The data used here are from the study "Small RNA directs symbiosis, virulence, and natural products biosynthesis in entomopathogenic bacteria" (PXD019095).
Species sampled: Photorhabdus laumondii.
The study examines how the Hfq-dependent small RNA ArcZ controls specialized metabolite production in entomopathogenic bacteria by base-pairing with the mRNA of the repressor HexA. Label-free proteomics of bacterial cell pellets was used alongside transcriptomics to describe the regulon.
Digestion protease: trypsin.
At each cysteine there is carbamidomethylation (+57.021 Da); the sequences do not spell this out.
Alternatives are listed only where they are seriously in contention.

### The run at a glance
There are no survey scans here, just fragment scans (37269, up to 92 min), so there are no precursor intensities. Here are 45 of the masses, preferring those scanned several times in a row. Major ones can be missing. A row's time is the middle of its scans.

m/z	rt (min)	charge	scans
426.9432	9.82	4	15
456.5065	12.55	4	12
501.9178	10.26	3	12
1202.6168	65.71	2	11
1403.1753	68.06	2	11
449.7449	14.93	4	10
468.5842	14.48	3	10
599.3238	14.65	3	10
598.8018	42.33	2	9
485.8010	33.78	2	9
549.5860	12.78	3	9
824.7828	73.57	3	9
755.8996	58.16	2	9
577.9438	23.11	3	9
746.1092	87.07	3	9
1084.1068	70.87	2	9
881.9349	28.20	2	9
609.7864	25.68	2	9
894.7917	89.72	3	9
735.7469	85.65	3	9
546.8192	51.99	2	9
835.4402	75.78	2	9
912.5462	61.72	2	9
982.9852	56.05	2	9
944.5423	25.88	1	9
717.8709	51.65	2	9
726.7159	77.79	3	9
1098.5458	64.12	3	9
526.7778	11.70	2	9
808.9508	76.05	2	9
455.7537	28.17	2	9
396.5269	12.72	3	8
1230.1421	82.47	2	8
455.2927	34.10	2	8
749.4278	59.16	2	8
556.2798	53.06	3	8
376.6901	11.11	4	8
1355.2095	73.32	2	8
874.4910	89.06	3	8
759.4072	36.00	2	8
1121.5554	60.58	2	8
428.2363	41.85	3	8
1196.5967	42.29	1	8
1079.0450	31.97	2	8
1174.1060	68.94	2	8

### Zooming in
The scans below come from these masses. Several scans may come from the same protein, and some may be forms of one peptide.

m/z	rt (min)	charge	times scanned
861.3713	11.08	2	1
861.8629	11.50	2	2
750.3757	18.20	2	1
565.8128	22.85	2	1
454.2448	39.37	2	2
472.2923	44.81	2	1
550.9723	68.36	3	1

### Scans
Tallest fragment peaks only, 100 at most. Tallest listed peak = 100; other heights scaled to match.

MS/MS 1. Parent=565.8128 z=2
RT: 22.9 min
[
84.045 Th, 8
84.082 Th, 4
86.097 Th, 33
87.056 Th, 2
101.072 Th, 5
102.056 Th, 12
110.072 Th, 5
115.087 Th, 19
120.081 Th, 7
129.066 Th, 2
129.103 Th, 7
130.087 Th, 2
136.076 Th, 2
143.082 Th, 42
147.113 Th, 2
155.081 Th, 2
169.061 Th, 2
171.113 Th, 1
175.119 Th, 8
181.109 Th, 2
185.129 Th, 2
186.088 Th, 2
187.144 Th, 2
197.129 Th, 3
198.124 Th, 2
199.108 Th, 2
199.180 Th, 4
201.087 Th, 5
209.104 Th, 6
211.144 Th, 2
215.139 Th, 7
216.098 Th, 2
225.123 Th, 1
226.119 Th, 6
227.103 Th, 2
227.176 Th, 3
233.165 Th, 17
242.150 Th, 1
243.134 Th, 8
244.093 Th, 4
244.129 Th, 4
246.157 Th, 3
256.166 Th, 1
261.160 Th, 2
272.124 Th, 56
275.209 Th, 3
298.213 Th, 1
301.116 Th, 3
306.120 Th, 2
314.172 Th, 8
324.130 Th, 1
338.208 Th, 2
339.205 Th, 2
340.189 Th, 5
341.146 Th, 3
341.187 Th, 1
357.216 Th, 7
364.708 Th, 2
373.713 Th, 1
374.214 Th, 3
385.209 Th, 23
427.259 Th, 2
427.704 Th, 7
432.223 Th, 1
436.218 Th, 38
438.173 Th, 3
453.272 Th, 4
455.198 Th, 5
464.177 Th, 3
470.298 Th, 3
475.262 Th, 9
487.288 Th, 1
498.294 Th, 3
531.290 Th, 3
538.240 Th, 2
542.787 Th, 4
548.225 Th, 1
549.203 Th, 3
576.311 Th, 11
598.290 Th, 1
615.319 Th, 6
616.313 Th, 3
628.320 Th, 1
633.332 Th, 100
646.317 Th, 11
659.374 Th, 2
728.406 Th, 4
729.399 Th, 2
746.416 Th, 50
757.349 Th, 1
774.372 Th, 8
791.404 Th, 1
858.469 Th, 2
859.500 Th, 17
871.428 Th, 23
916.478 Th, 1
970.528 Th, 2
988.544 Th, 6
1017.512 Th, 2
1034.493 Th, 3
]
Labelled peaks: 633.332 [y6] | 272.124 [b3] | 746.416 [y7] | 143.082 [b2] | 86.097 [imm(L/I)] | 385.209 [b4] | 115.087 [a2] | 859.500 [y8] | 102.056 [imm(E)] | 576.311 [y5] | 475.262 [y4] | 243.134 [internal EL] | 84.045 [imm(E-H2O)] | 175.119 [y1] | 314.172 [internal AEL] | 357.216 [a4] | 215.139 [internal EL-CO] | 615.319 [y6-H2O] | 988.544 [y9] | 201.087 [internal AE] | 101.072 [imm(Q)] | 244.129 [a3] | 199.180 [internal LL-CO] | 728.406 [y7-H2O] | 374.214 [y3] | 470.298 [a5] | 246.157 [y2] | 616.313 [y6-H2O iso1] | 227.176 [internal LL] | 498.294 [b5] | 364.708 [y7-H2O^2+] | 427.259 [internal AELL] | 729.399 [y7-H2O iso1] | 970.528 [y9-H2O] | 373.713 [y7^2+] | 171.113 [internal LG] | 225.123 [internal EL-H2O]
Proposed sequence: AAELLGTTQAR
Est. probability: 99%
Protein: Helix-turn-helix domain-containing protein (GPY51_13130, A0A6L9JPJ9)
Further peaks fit a co-eluting peptide: FIPQDVQER, charge 2, m/z 566.29; its peaks: 261.160 [b2] | 432.223 [y3] | 531.290 [y4] | 646.317 [y5] | 774.372 [y6] | 871.428 [y7]

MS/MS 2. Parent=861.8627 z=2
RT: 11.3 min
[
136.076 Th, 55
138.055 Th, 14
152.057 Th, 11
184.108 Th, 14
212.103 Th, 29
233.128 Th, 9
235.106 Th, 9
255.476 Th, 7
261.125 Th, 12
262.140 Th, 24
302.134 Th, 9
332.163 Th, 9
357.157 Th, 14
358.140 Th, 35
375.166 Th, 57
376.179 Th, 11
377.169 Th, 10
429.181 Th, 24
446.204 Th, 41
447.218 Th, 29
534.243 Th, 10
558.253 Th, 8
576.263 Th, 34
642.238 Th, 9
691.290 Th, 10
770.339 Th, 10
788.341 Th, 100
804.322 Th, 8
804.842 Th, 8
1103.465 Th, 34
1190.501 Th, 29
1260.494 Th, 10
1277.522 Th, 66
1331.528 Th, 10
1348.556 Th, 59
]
Labelled peaks: 788.341 [y7] | 1277.522 [y12] | 1348.556 [y13] | 375.166 [b3] | 136.076 [imm(Y)] | 446.204 [b4] | 358.140 [b3-NH3] | 576.263 [y5] | 1103.465 [y10] | 212.103 [b2] | 447.218 [y4] | 1190.501 [y11] | 262.140 [y2] | 429.181 [b4-NH3] | 184.108 [a2] | 357.157 [b3-H2O] | 261.125 [internal PY] | 376.179 [y3] | 1260.494 [y12-NH3] | 770.339 [y7-H2O] | 691.290 [y6] | 1331.528 [y13-NH3] | 642.238 [internal PN[Deamidated]EAND] | 332.163 [internal PYA] | 233.128 [internal PY-CO] | 235.106 [internal YA] | 804.322 [b8-NH3] | 558.253 [y5-H2O] | 804.842 [y15^2+]
Proposed sequence: NPYASSSNNPN[Deamidated]EANDK
Est. probability: 98%
Protein: Helix-turn-helix domain-containing protein (GPY51_13130, A0A6L9JPJ9)

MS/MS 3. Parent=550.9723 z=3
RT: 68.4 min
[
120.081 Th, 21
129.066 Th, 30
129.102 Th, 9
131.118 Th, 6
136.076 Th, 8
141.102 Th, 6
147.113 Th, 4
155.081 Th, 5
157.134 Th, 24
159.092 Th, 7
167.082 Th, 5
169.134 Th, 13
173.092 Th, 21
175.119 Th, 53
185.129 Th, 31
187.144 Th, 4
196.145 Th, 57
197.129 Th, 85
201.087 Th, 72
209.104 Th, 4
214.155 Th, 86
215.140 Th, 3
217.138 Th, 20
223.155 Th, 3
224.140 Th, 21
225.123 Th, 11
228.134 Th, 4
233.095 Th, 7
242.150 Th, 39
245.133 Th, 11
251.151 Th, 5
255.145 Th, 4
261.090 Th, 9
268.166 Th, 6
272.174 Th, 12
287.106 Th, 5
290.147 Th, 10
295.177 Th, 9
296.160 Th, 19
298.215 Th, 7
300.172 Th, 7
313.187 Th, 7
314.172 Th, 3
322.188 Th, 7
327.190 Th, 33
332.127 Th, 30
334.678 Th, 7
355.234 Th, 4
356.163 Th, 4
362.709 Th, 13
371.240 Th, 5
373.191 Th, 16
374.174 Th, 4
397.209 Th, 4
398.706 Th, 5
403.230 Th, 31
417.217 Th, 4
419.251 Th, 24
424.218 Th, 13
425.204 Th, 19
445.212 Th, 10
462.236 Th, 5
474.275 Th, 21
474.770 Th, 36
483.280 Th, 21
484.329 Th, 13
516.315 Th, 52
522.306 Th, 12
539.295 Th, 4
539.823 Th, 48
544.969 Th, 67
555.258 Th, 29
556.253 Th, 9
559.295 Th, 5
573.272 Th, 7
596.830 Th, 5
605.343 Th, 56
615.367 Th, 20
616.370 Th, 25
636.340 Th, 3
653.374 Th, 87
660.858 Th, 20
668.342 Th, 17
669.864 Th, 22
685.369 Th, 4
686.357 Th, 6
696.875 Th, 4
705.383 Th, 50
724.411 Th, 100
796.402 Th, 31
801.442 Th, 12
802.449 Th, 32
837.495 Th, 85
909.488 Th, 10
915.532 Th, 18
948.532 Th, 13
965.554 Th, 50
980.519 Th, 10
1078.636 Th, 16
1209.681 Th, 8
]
Labelled peaks: 724.411 [y6] | 653.374 [y5] | 214.155 [a2] | 837.495 [y7] | 201.087 [internal AE] | 544.969 [prec-H2O^3+] | 605.343 [y10^2+] | 175.119 [y1] | 516.315 [y4] | 705.383 [y12^2+] | 965.554 [y8] | 539.823 [y9^2+] | 242.150 [b2] | 474.770 [y8-NH3^2+] | 327.190 [y5^2+] | 403.230 [y3] | 796.402 [b7-H2O] | 332.127 [internal AEM] | 555.258 [b5-H2O] | 419.251 [y7^2+] | 669.864 [y11^2+] | 474.275 [y8-H2O^2+] | 483.280 [y8^2+] | 173.092 [internal AE-CO] | 224.140 [b2-H2O] | 660.858 [y11-H2O^2+] | 217.138 [internal ML-CO] | 296.160 [b3-NH3] | 425.204 [b4-NH3] | 668.342 [b6-H2O] | 1078.636 [y9] | 373.191 [internal MLQ] | 362.709 [y6^2+] | 424.218 [b4-H2O] | 948.532 [y8-NH3] | 225.123 [b2-NH3] | 245.133 [internal ML] | 909.488 [b8-H2O] | 445.212 [internal IAEM] | 980.519 [b9-H2O] | 290.147 [y2] | 261.090 [internal EM] | 556.253 [b5-H2O iso1] | 295.177 [b3-H2O] | 1209.681 [y10] | 322.188 [internal LAH] | 573.272 [b5] | 313.187 [b3] | 233.095 [internal EM-CO] | 686.357 [b6] | 251.151 [internal HL] | 559.295 [b10-H2O^2+] | 596.830 [y10-NH3^2+] | 696.875 [y12-NH3^2+] | 209.104 [internal AH] | 356.163 [internal EML-H2O] | 355.234 [internal LQL] | 374.174 [internal EML] | 223.155 [internal HL-CO] | 314.172 [internal IAE]
Proposed sequence: QIAEMLQLAHLLDR
Est. probability: 99%
Protein: Maltose/maltodextrin import ATP-binding protein MalK (malK, Q7N986)
Further peaks fit a co-eluting peptide: AILWMIVPR, charge 2, m/z 549.83; its peaks: 185.129 [b2] | 272.174 [y2] | 298.215 [b3] | 371.240 [y3] | 484.329 [y4] | 615.367 [y5] | 801.442 [y6]

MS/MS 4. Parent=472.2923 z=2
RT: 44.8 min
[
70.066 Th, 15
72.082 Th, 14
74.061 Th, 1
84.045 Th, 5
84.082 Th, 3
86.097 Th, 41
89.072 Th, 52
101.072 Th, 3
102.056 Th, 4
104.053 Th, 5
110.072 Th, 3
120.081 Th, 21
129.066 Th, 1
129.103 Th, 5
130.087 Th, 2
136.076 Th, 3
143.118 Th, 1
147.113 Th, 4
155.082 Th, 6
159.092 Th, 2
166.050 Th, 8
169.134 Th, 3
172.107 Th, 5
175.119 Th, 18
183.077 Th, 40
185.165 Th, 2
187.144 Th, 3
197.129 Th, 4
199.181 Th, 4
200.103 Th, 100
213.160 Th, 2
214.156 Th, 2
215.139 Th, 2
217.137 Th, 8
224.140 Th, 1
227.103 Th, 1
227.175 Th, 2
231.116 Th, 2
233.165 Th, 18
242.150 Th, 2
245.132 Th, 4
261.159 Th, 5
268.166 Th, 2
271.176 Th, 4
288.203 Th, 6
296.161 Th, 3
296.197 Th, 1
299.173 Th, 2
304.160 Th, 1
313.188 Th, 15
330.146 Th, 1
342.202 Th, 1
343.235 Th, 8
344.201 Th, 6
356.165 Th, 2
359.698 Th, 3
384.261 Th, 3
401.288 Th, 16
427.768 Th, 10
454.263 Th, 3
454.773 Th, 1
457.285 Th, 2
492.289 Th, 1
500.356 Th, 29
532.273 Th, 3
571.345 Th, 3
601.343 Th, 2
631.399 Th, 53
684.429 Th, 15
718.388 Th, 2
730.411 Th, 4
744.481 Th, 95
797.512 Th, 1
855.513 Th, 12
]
Labelled peaks: 200.103 [b2] | 744.481 [y6] | 631.399 [y5] | 86.097 [imm(L/I)] | 183.077 [b2-NH3] | 500.356 [y4] | 175.119 [y1] | 401.288 [y3] | 313.188 [b3] | 72.082 [imm(V)] | 855.513 [y7-NH3] | 217.137 [internal LM-CO] | 344.201 [internal LMV] | 288.203 [y2] | 172.107 [a2] | 104.053 [imm(M)] | 84.045 [imm(Q-NH3)] | 271.176 [y2-NH3] | 245.132 [internal LM] | 199.181 [internal II-CO] | 101.072 [imm(Q)] | 296.161 [b3-NH3] | 384.261 [y3-NH3] | 213.160 [internal VI] | 231.116 [internal MV] | 227.175 [internal II] | 457.285 [internal LMVI] | 185.165 [internal VI-CO] | 242.150 [internal QL] | 214.156 [internal QL-CO]
Proposed sequence: AQLMVIIR
Est. probability: 99%
Protein: Helix-turn-helix domain-containing protein (GPY51_13130, A0A6L9JPJ9)
Further peaks fit a co-eluting peptide: FILVEPVK, charge 2, m/z 472.79; its peaks: 147.113 [y1] | 261.159 [b2] | 343.235 [y3] | 571.345 [y5] | 684.429 [y6] | 797.512 [y7]

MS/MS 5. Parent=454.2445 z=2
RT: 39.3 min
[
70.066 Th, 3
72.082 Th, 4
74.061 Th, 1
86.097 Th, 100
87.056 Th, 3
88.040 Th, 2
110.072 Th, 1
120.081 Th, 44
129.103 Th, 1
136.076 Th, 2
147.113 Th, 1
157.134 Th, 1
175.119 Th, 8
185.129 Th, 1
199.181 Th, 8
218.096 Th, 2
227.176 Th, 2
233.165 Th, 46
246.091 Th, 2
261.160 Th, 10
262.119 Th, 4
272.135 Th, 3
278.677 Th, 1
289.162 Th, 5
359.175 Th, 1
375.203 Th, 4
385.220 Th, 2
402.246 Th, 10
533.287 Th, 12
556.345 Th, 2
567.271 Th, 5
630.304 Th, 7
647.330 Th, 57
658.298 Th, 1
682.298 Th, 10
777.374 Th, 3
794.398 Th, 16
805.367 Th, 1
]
Labelled peaks: 86.097 [imm(L/I)] | 647.330 [y5] | 233.165 [a2] | 120.081 [imm(F)] | 794.398 [y6] | 533.287 [y4] | 402.246 [y3] | 261.160 [b2] | 175.119 [y1] | 630.304 [y5-NH3] | 289.162 [y2] | 262.119 [internal FN] | 375.203 [b3] | 777.374 [y6-NH3] | 272.135 [y2-NH3] | 87.056 [imm(N)] | 246.091 [internal NM] | 218.096 [internal NM-CO] | 385.220 [y3-NH3] | 359.175 [internal NML]
Proposed sequence: LFNMLNR
Est. probability: 99%
Protein: Helix-turn-helix domain-containing protein (GPY51_13130, A0A6L9JPJ9)

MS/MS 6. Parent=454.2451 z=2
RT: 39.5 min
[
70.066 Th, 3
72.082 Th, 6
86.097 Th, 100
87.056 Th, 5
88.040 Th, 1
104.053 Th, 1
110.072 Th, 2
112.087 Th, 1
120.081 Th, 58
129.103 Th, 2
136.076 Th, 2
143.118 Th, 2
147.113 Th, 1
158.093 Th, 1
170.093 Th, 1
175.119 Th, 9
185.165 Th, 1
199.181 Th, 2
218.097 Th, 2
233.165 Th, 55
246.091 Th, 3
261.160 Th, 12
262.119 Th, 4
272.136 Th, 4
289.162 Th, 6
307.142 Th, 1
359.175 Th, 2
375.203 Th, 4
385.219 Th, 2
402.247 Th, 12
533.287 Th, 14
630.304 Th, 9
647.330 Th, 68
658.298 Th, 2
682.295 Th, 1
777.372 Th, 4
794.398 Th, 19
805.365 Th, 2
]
Same precursor as scan 5 and at about the same time. The peaks in common include that scan's b2, b3, y1, y2, y3, y4, y5 and y6.
Labelled peaks: 86.097 [imm(L/I)] | 647.330 [y5] | 120.081 [imm(F)] | 233.165 [a2] | 794.398 [y6] | 533.287 [y4] | 402.247 [y3] | 261.160 [b2] | 630.304 [y5-NH3] | 175.119 [y1] | 289.162 [y2] | 87.056 [imm(N)] | 262.119 [internal FN] | 272.136 [y2-NH3] | 375.203 [b3] | 777.372 [y6-NH3] | 246.091 [internal NM] | 218.097 [internal NM-CO] | 385.219 [y3-NH3] | 359.175 [internal NML] | 104.053 [imm(M)] | 158.093 [y1-NH3] | 112.087 [imm(R-NH3)]
Proposed sequence: LFNMLNR
Est. probability: 99%
Protein: Helix-turn-helix domain-containing protein (GPY51_13130, A0A6L9JPJ9)

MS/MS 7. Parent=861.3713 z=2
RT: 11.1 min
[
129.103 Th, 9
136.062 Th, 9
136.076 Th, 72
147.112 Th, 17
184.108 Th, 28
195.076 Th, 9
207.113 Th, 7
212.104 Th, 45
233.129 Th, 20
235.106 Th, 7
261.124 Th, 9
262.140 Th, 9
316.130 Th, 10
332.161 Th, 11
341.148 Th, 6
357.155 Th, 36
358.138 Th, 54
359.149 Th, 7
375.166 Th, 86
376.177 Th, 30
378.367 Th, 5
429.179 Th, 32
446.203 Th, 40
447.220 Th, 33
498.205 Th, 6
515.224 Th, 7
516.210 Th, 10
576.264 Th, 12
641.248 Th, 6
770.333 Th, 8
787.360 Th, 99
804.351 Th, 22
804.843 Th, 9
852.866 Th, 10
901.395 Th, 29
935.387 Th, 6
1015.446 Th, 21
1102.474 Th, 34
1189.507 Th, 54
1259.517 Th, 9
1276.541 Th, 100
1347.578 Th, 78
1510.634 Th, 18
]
Compared with scan 2, the neutral mass is about 0.98 Da lighter. Recurring here: that scan's b2, b3, b4, y2, y4 and y5. Shifted by that mass: scan 2's y7 to 787.360, y10 to 1102.474, y11 to 1189.507, y12 to 1276.541, y13 to 1347.578.
Labelled peaks: 1276.541 [y12] | 787.360 [y7] | 375.166 [b3] | 1347.578 [y13] | 136.076 [imm(Y)] | 358.138 [b3-NH3] | 1189.507 [y11] | 212.104 [b2] | 446.203 [b4] | 357.155 [b3-H2O] | 1102.474 [y10] | 447.220 [y4] | 429.179 [b4-NH3] | 901.395 [y8] | 184.108 [a2] | 804.351 [y15^2+] | 1015.446 [y9] | 233.129 [internal PY-CO] | 1510.634 [y14] | 147.112 [y1] | 576.264 [y5] | 332.161 [internal PYA] | 516.210 [b5-NH3] | 316.130 [internal SNN] | 852.866 [prec-NH3^2+] | 1259.517 [y12-NH3] | 804.843 [y15^2+ iso1] | 262.140 [y2] | 261.124 [internal PY] | 195.076 [b2-NH3] | 129.103 [y1-H2O] | 770.333 [y7-NH3] | 207.113 [internal YA-CO] | 515.224 [b5-H2O] | 235.106 [internal YA] | 935.387 [b9] | 641.248 [internal PNEAND] | 341.148 [internal PNE]
Proposed sequence: NPYASSSNNPNEANDK
Est. probability: 99%
Protein: Helix-turn-helix domain-containing protein (GPY51_13130, A0A6L9JPJ9)

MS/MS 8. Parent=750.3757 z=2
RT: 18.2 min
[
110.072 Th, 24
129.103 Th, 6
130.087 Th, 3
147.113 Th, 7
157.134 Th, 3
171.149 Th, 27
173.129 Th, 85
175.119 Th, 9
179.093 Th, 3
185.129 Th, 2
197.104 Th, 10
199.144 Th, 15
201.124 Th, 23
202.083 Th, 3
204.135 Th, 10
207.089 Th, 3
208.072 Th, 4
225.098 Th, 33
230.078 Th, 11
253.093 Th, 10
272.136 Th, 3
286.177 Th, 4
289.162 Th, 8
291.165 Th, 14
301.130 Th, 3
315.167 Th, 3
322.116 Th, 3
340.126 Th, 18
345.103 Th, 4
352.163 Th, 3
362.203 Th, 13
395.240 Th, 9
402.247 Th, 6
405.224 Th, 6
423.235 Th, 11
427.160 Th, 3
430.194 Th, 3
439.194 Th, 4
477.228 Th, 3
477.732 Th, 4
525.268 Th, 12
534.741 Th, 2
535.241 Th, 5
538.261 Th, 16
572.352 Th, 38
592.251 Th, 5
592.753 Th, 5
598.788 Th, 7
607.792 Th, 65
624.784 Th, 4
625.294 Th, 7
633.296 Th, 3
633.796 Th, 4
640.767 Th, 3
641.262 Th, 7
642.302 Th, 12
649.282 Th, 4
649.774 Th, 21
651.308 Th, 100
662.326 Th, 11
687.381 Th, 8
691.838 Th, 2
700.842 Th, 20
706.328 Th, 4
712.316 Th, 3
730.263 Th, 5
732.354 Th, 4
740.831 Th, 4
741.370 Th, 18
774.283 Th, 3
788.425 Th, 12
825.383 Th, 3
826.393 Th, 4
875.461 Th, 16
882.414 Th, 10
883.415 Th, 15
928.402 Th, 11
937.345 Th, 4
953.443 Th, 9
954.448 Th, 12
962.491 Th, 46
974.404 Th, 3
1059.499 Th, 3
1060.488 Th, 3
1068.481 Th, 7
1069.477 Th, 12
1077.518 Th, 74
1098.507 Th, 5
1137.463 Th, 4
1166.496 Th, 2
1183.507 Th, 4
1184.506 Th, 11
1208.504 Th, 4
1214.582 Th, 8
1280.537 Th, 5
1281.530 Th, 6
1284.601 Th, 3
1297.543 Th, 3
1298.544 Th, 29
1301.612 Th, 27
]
Labelled peaks: -
Proposed sequence: no confident match

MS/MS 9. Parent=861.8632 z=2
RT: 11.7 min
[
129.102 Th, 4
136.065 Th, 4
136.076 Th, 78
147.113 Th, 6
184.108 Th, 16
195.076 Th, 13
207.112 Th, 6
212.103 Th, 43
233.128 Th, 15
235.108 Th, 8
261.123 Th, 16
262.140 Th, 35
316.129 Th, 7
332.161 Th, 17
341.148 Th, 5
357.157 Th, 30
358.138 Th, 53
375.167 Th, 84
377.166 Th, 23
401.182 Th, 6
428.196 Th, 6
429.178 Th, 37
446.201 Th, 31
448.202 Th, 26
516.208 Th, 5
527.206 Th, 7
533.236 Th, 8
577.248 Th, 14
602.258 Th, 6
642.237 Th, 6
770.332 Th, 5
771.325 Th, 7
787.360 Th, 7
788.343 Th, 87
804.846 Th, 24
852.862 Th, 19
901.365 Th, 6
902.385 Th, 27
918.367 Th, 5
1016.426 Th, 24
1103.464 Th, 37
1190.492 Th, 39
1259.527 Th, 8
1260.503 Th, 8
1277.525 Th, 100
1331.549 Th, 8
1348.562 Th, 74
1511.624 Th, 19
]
Same precursor as scan 2 and at about the same time. A modification may sit on another residue here, which would move the fragments between the two sites. Recurring here: that scan's b4, y2, y7, y10, y11, y12, y13 and y15^2+.
Labelled peaks: 1277.525 [y12] | 788.343 [y7] | 375.167 [b3] | 136.076 [imm(Y)] | 1348.562 [y13] | 358.138 [b3-NH3] | 212.103 [b2] | 1190.492 [y11] | 1103.464 [y10] | 429.178 [b4-NH3] | 262.140 [y2] | 446.201 [b4] | 357.157 [b3-H2O] | 902.385 [y8] | 448.202 [y4] | 1016.426 [y9] | 804.846 [y15^2+] | 377.166 [y3] | 852.862 [prec-H2O^2+] | 1511.624 [y14] | 332.161 [internal PYA] | 184.108 [a2] | 261.123 [internal PY] | 233.128 [internal PY-CO] | 577.248 [y5] | 195.076 [b2-NH3] | 1260.503 [y12-NH3] | 533.236 [b5] | 235.108 [internal YA] | 527.206 [internal PNEAN[Deamidated]] | 316.129 [internal SNN] | 602.258 [b6-H2O] | 207.112 [internal YA-CO] | 147.113 [y1] | 428.196 [b4-H2O] | 642.237 [internal PNEAN[Deamidated]D] | 770.332 [y7-H2O] | 341.148 [internal PNE] | 918.367 [b9-NH3] | 516.208 [b5-NH3] | 129.102 [y1-H2O]
Proposed sequence: NPYASSSNNPNEAN[Deamidated]DK
Est. probability: 99%
Protein: Helix-turn-helix domain-containing protein (GPY51_13130, A0A6L9JPJ9)

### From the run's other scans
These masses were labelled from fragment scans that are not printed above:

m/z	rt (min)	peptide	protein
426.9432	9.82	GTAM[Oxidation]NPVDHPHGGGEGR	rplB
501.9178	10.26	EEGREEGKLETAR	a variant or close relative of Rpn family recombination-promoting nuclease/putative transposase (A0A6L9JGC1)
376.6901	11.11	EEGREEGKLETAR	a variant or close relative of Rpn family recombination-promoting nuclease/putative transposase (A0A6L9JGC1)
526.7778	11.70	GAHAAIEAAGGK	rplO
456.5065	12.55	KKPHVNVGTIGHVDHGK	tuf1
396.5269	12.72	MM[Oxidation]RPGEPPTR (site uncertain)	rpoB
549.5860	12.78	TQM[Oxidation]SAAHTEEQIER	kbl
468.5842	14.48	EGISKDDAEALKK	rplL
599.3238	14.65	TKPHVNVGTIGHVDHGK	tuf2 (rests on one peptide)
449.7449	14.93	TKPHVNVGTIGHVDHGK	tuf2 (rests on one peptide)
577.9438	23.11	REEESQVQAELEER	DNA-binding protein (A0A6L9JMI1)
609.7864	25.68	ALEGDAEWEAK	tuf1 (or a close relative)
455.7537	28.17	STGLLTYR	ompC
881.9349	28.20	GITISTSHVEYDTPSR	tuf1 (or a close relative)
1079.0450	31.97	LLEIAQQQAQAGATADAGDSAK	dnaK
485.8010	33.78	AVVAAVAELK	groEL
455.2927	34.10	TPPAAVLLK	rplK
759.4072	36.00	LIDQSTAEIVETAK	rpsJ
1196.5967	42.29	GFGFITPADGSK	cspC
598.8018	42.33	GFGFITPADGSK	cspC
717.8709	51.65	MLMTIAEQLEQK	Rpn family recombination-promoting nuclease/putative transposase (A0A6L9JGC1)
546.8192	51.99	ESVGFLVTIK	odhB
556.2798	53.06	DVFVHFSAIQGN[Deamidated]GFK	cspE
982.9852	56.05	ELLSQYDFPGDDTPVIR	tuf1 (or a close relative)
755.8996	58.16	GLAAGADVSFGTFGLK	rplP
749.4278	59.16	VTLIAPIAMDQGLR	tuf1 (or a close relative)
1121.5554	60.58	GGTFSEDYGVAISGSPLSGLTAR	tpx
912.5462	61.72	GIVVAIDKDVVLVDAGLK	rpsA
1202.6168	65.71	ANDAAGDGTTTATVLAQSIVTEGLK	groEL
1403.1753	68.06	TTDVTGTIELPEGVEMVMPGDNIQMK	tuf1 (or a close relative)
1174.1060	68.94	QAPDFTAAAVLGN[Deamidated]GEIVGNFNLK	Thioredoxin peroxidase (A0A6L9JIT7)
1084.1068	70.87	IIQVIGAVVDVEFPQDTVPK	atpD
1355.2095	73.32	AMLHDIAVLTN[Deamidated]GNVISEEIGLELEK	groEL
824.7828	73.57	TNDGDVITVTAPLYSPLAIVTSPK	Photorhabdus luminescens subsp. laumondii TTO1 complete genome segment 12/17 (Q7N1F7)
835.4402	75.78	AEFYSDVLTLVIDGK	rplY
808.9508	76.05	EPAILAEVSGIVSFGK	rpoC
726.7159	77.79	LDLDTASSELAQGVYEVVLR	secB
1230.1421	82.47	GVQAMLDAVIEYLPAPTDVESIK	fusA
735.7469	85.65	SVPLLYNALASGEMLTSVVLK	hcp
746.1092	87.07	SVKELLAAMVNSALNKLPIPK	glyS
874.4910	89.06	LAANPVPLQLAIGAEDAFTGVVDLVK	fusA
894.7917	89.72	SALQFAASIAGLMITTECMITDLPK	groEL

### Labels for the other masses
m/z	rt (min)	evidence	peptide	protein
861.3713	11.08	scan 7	NPYASSSNNPNEANDK	Helix-turn-helix domain-containing protein (A0A6L9JPJ9)
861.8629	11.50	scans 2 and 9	NPYASSSNNPNEAN[Deamidated]DK	Helix-turn-helix domain-containing protein (A0A6L9JPJ9)
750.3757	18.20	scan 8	no label	-
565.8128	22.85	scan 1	AAELLGTTQAR	Helix-turn-helix domain-containing protein (A0A6L9JPJ9)
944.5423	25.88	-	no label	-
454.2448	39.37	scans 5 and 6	LFNMLNR	Helix-turn-helix domain-containing protein (A0A6L9JPJ9)
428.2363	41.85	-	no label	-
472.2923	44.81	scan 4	AQLMVIIR	Helix-turn-helix domain-containing protein (A0A6L9JPJ9)
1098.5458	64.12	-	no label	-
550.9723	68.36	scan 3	QIAEMLQLAHLLDR	malK

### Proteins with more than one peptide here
- Scans 1, 2, 4, 5, 6, 7 and 9: 4 peptides of Helix-turn-helix domain-containing protein (GPY51_13130, A0A6L9JPJ9). These scans cover residues 9-24, 28-35, 48-58 and 75-81 of its 106 residues.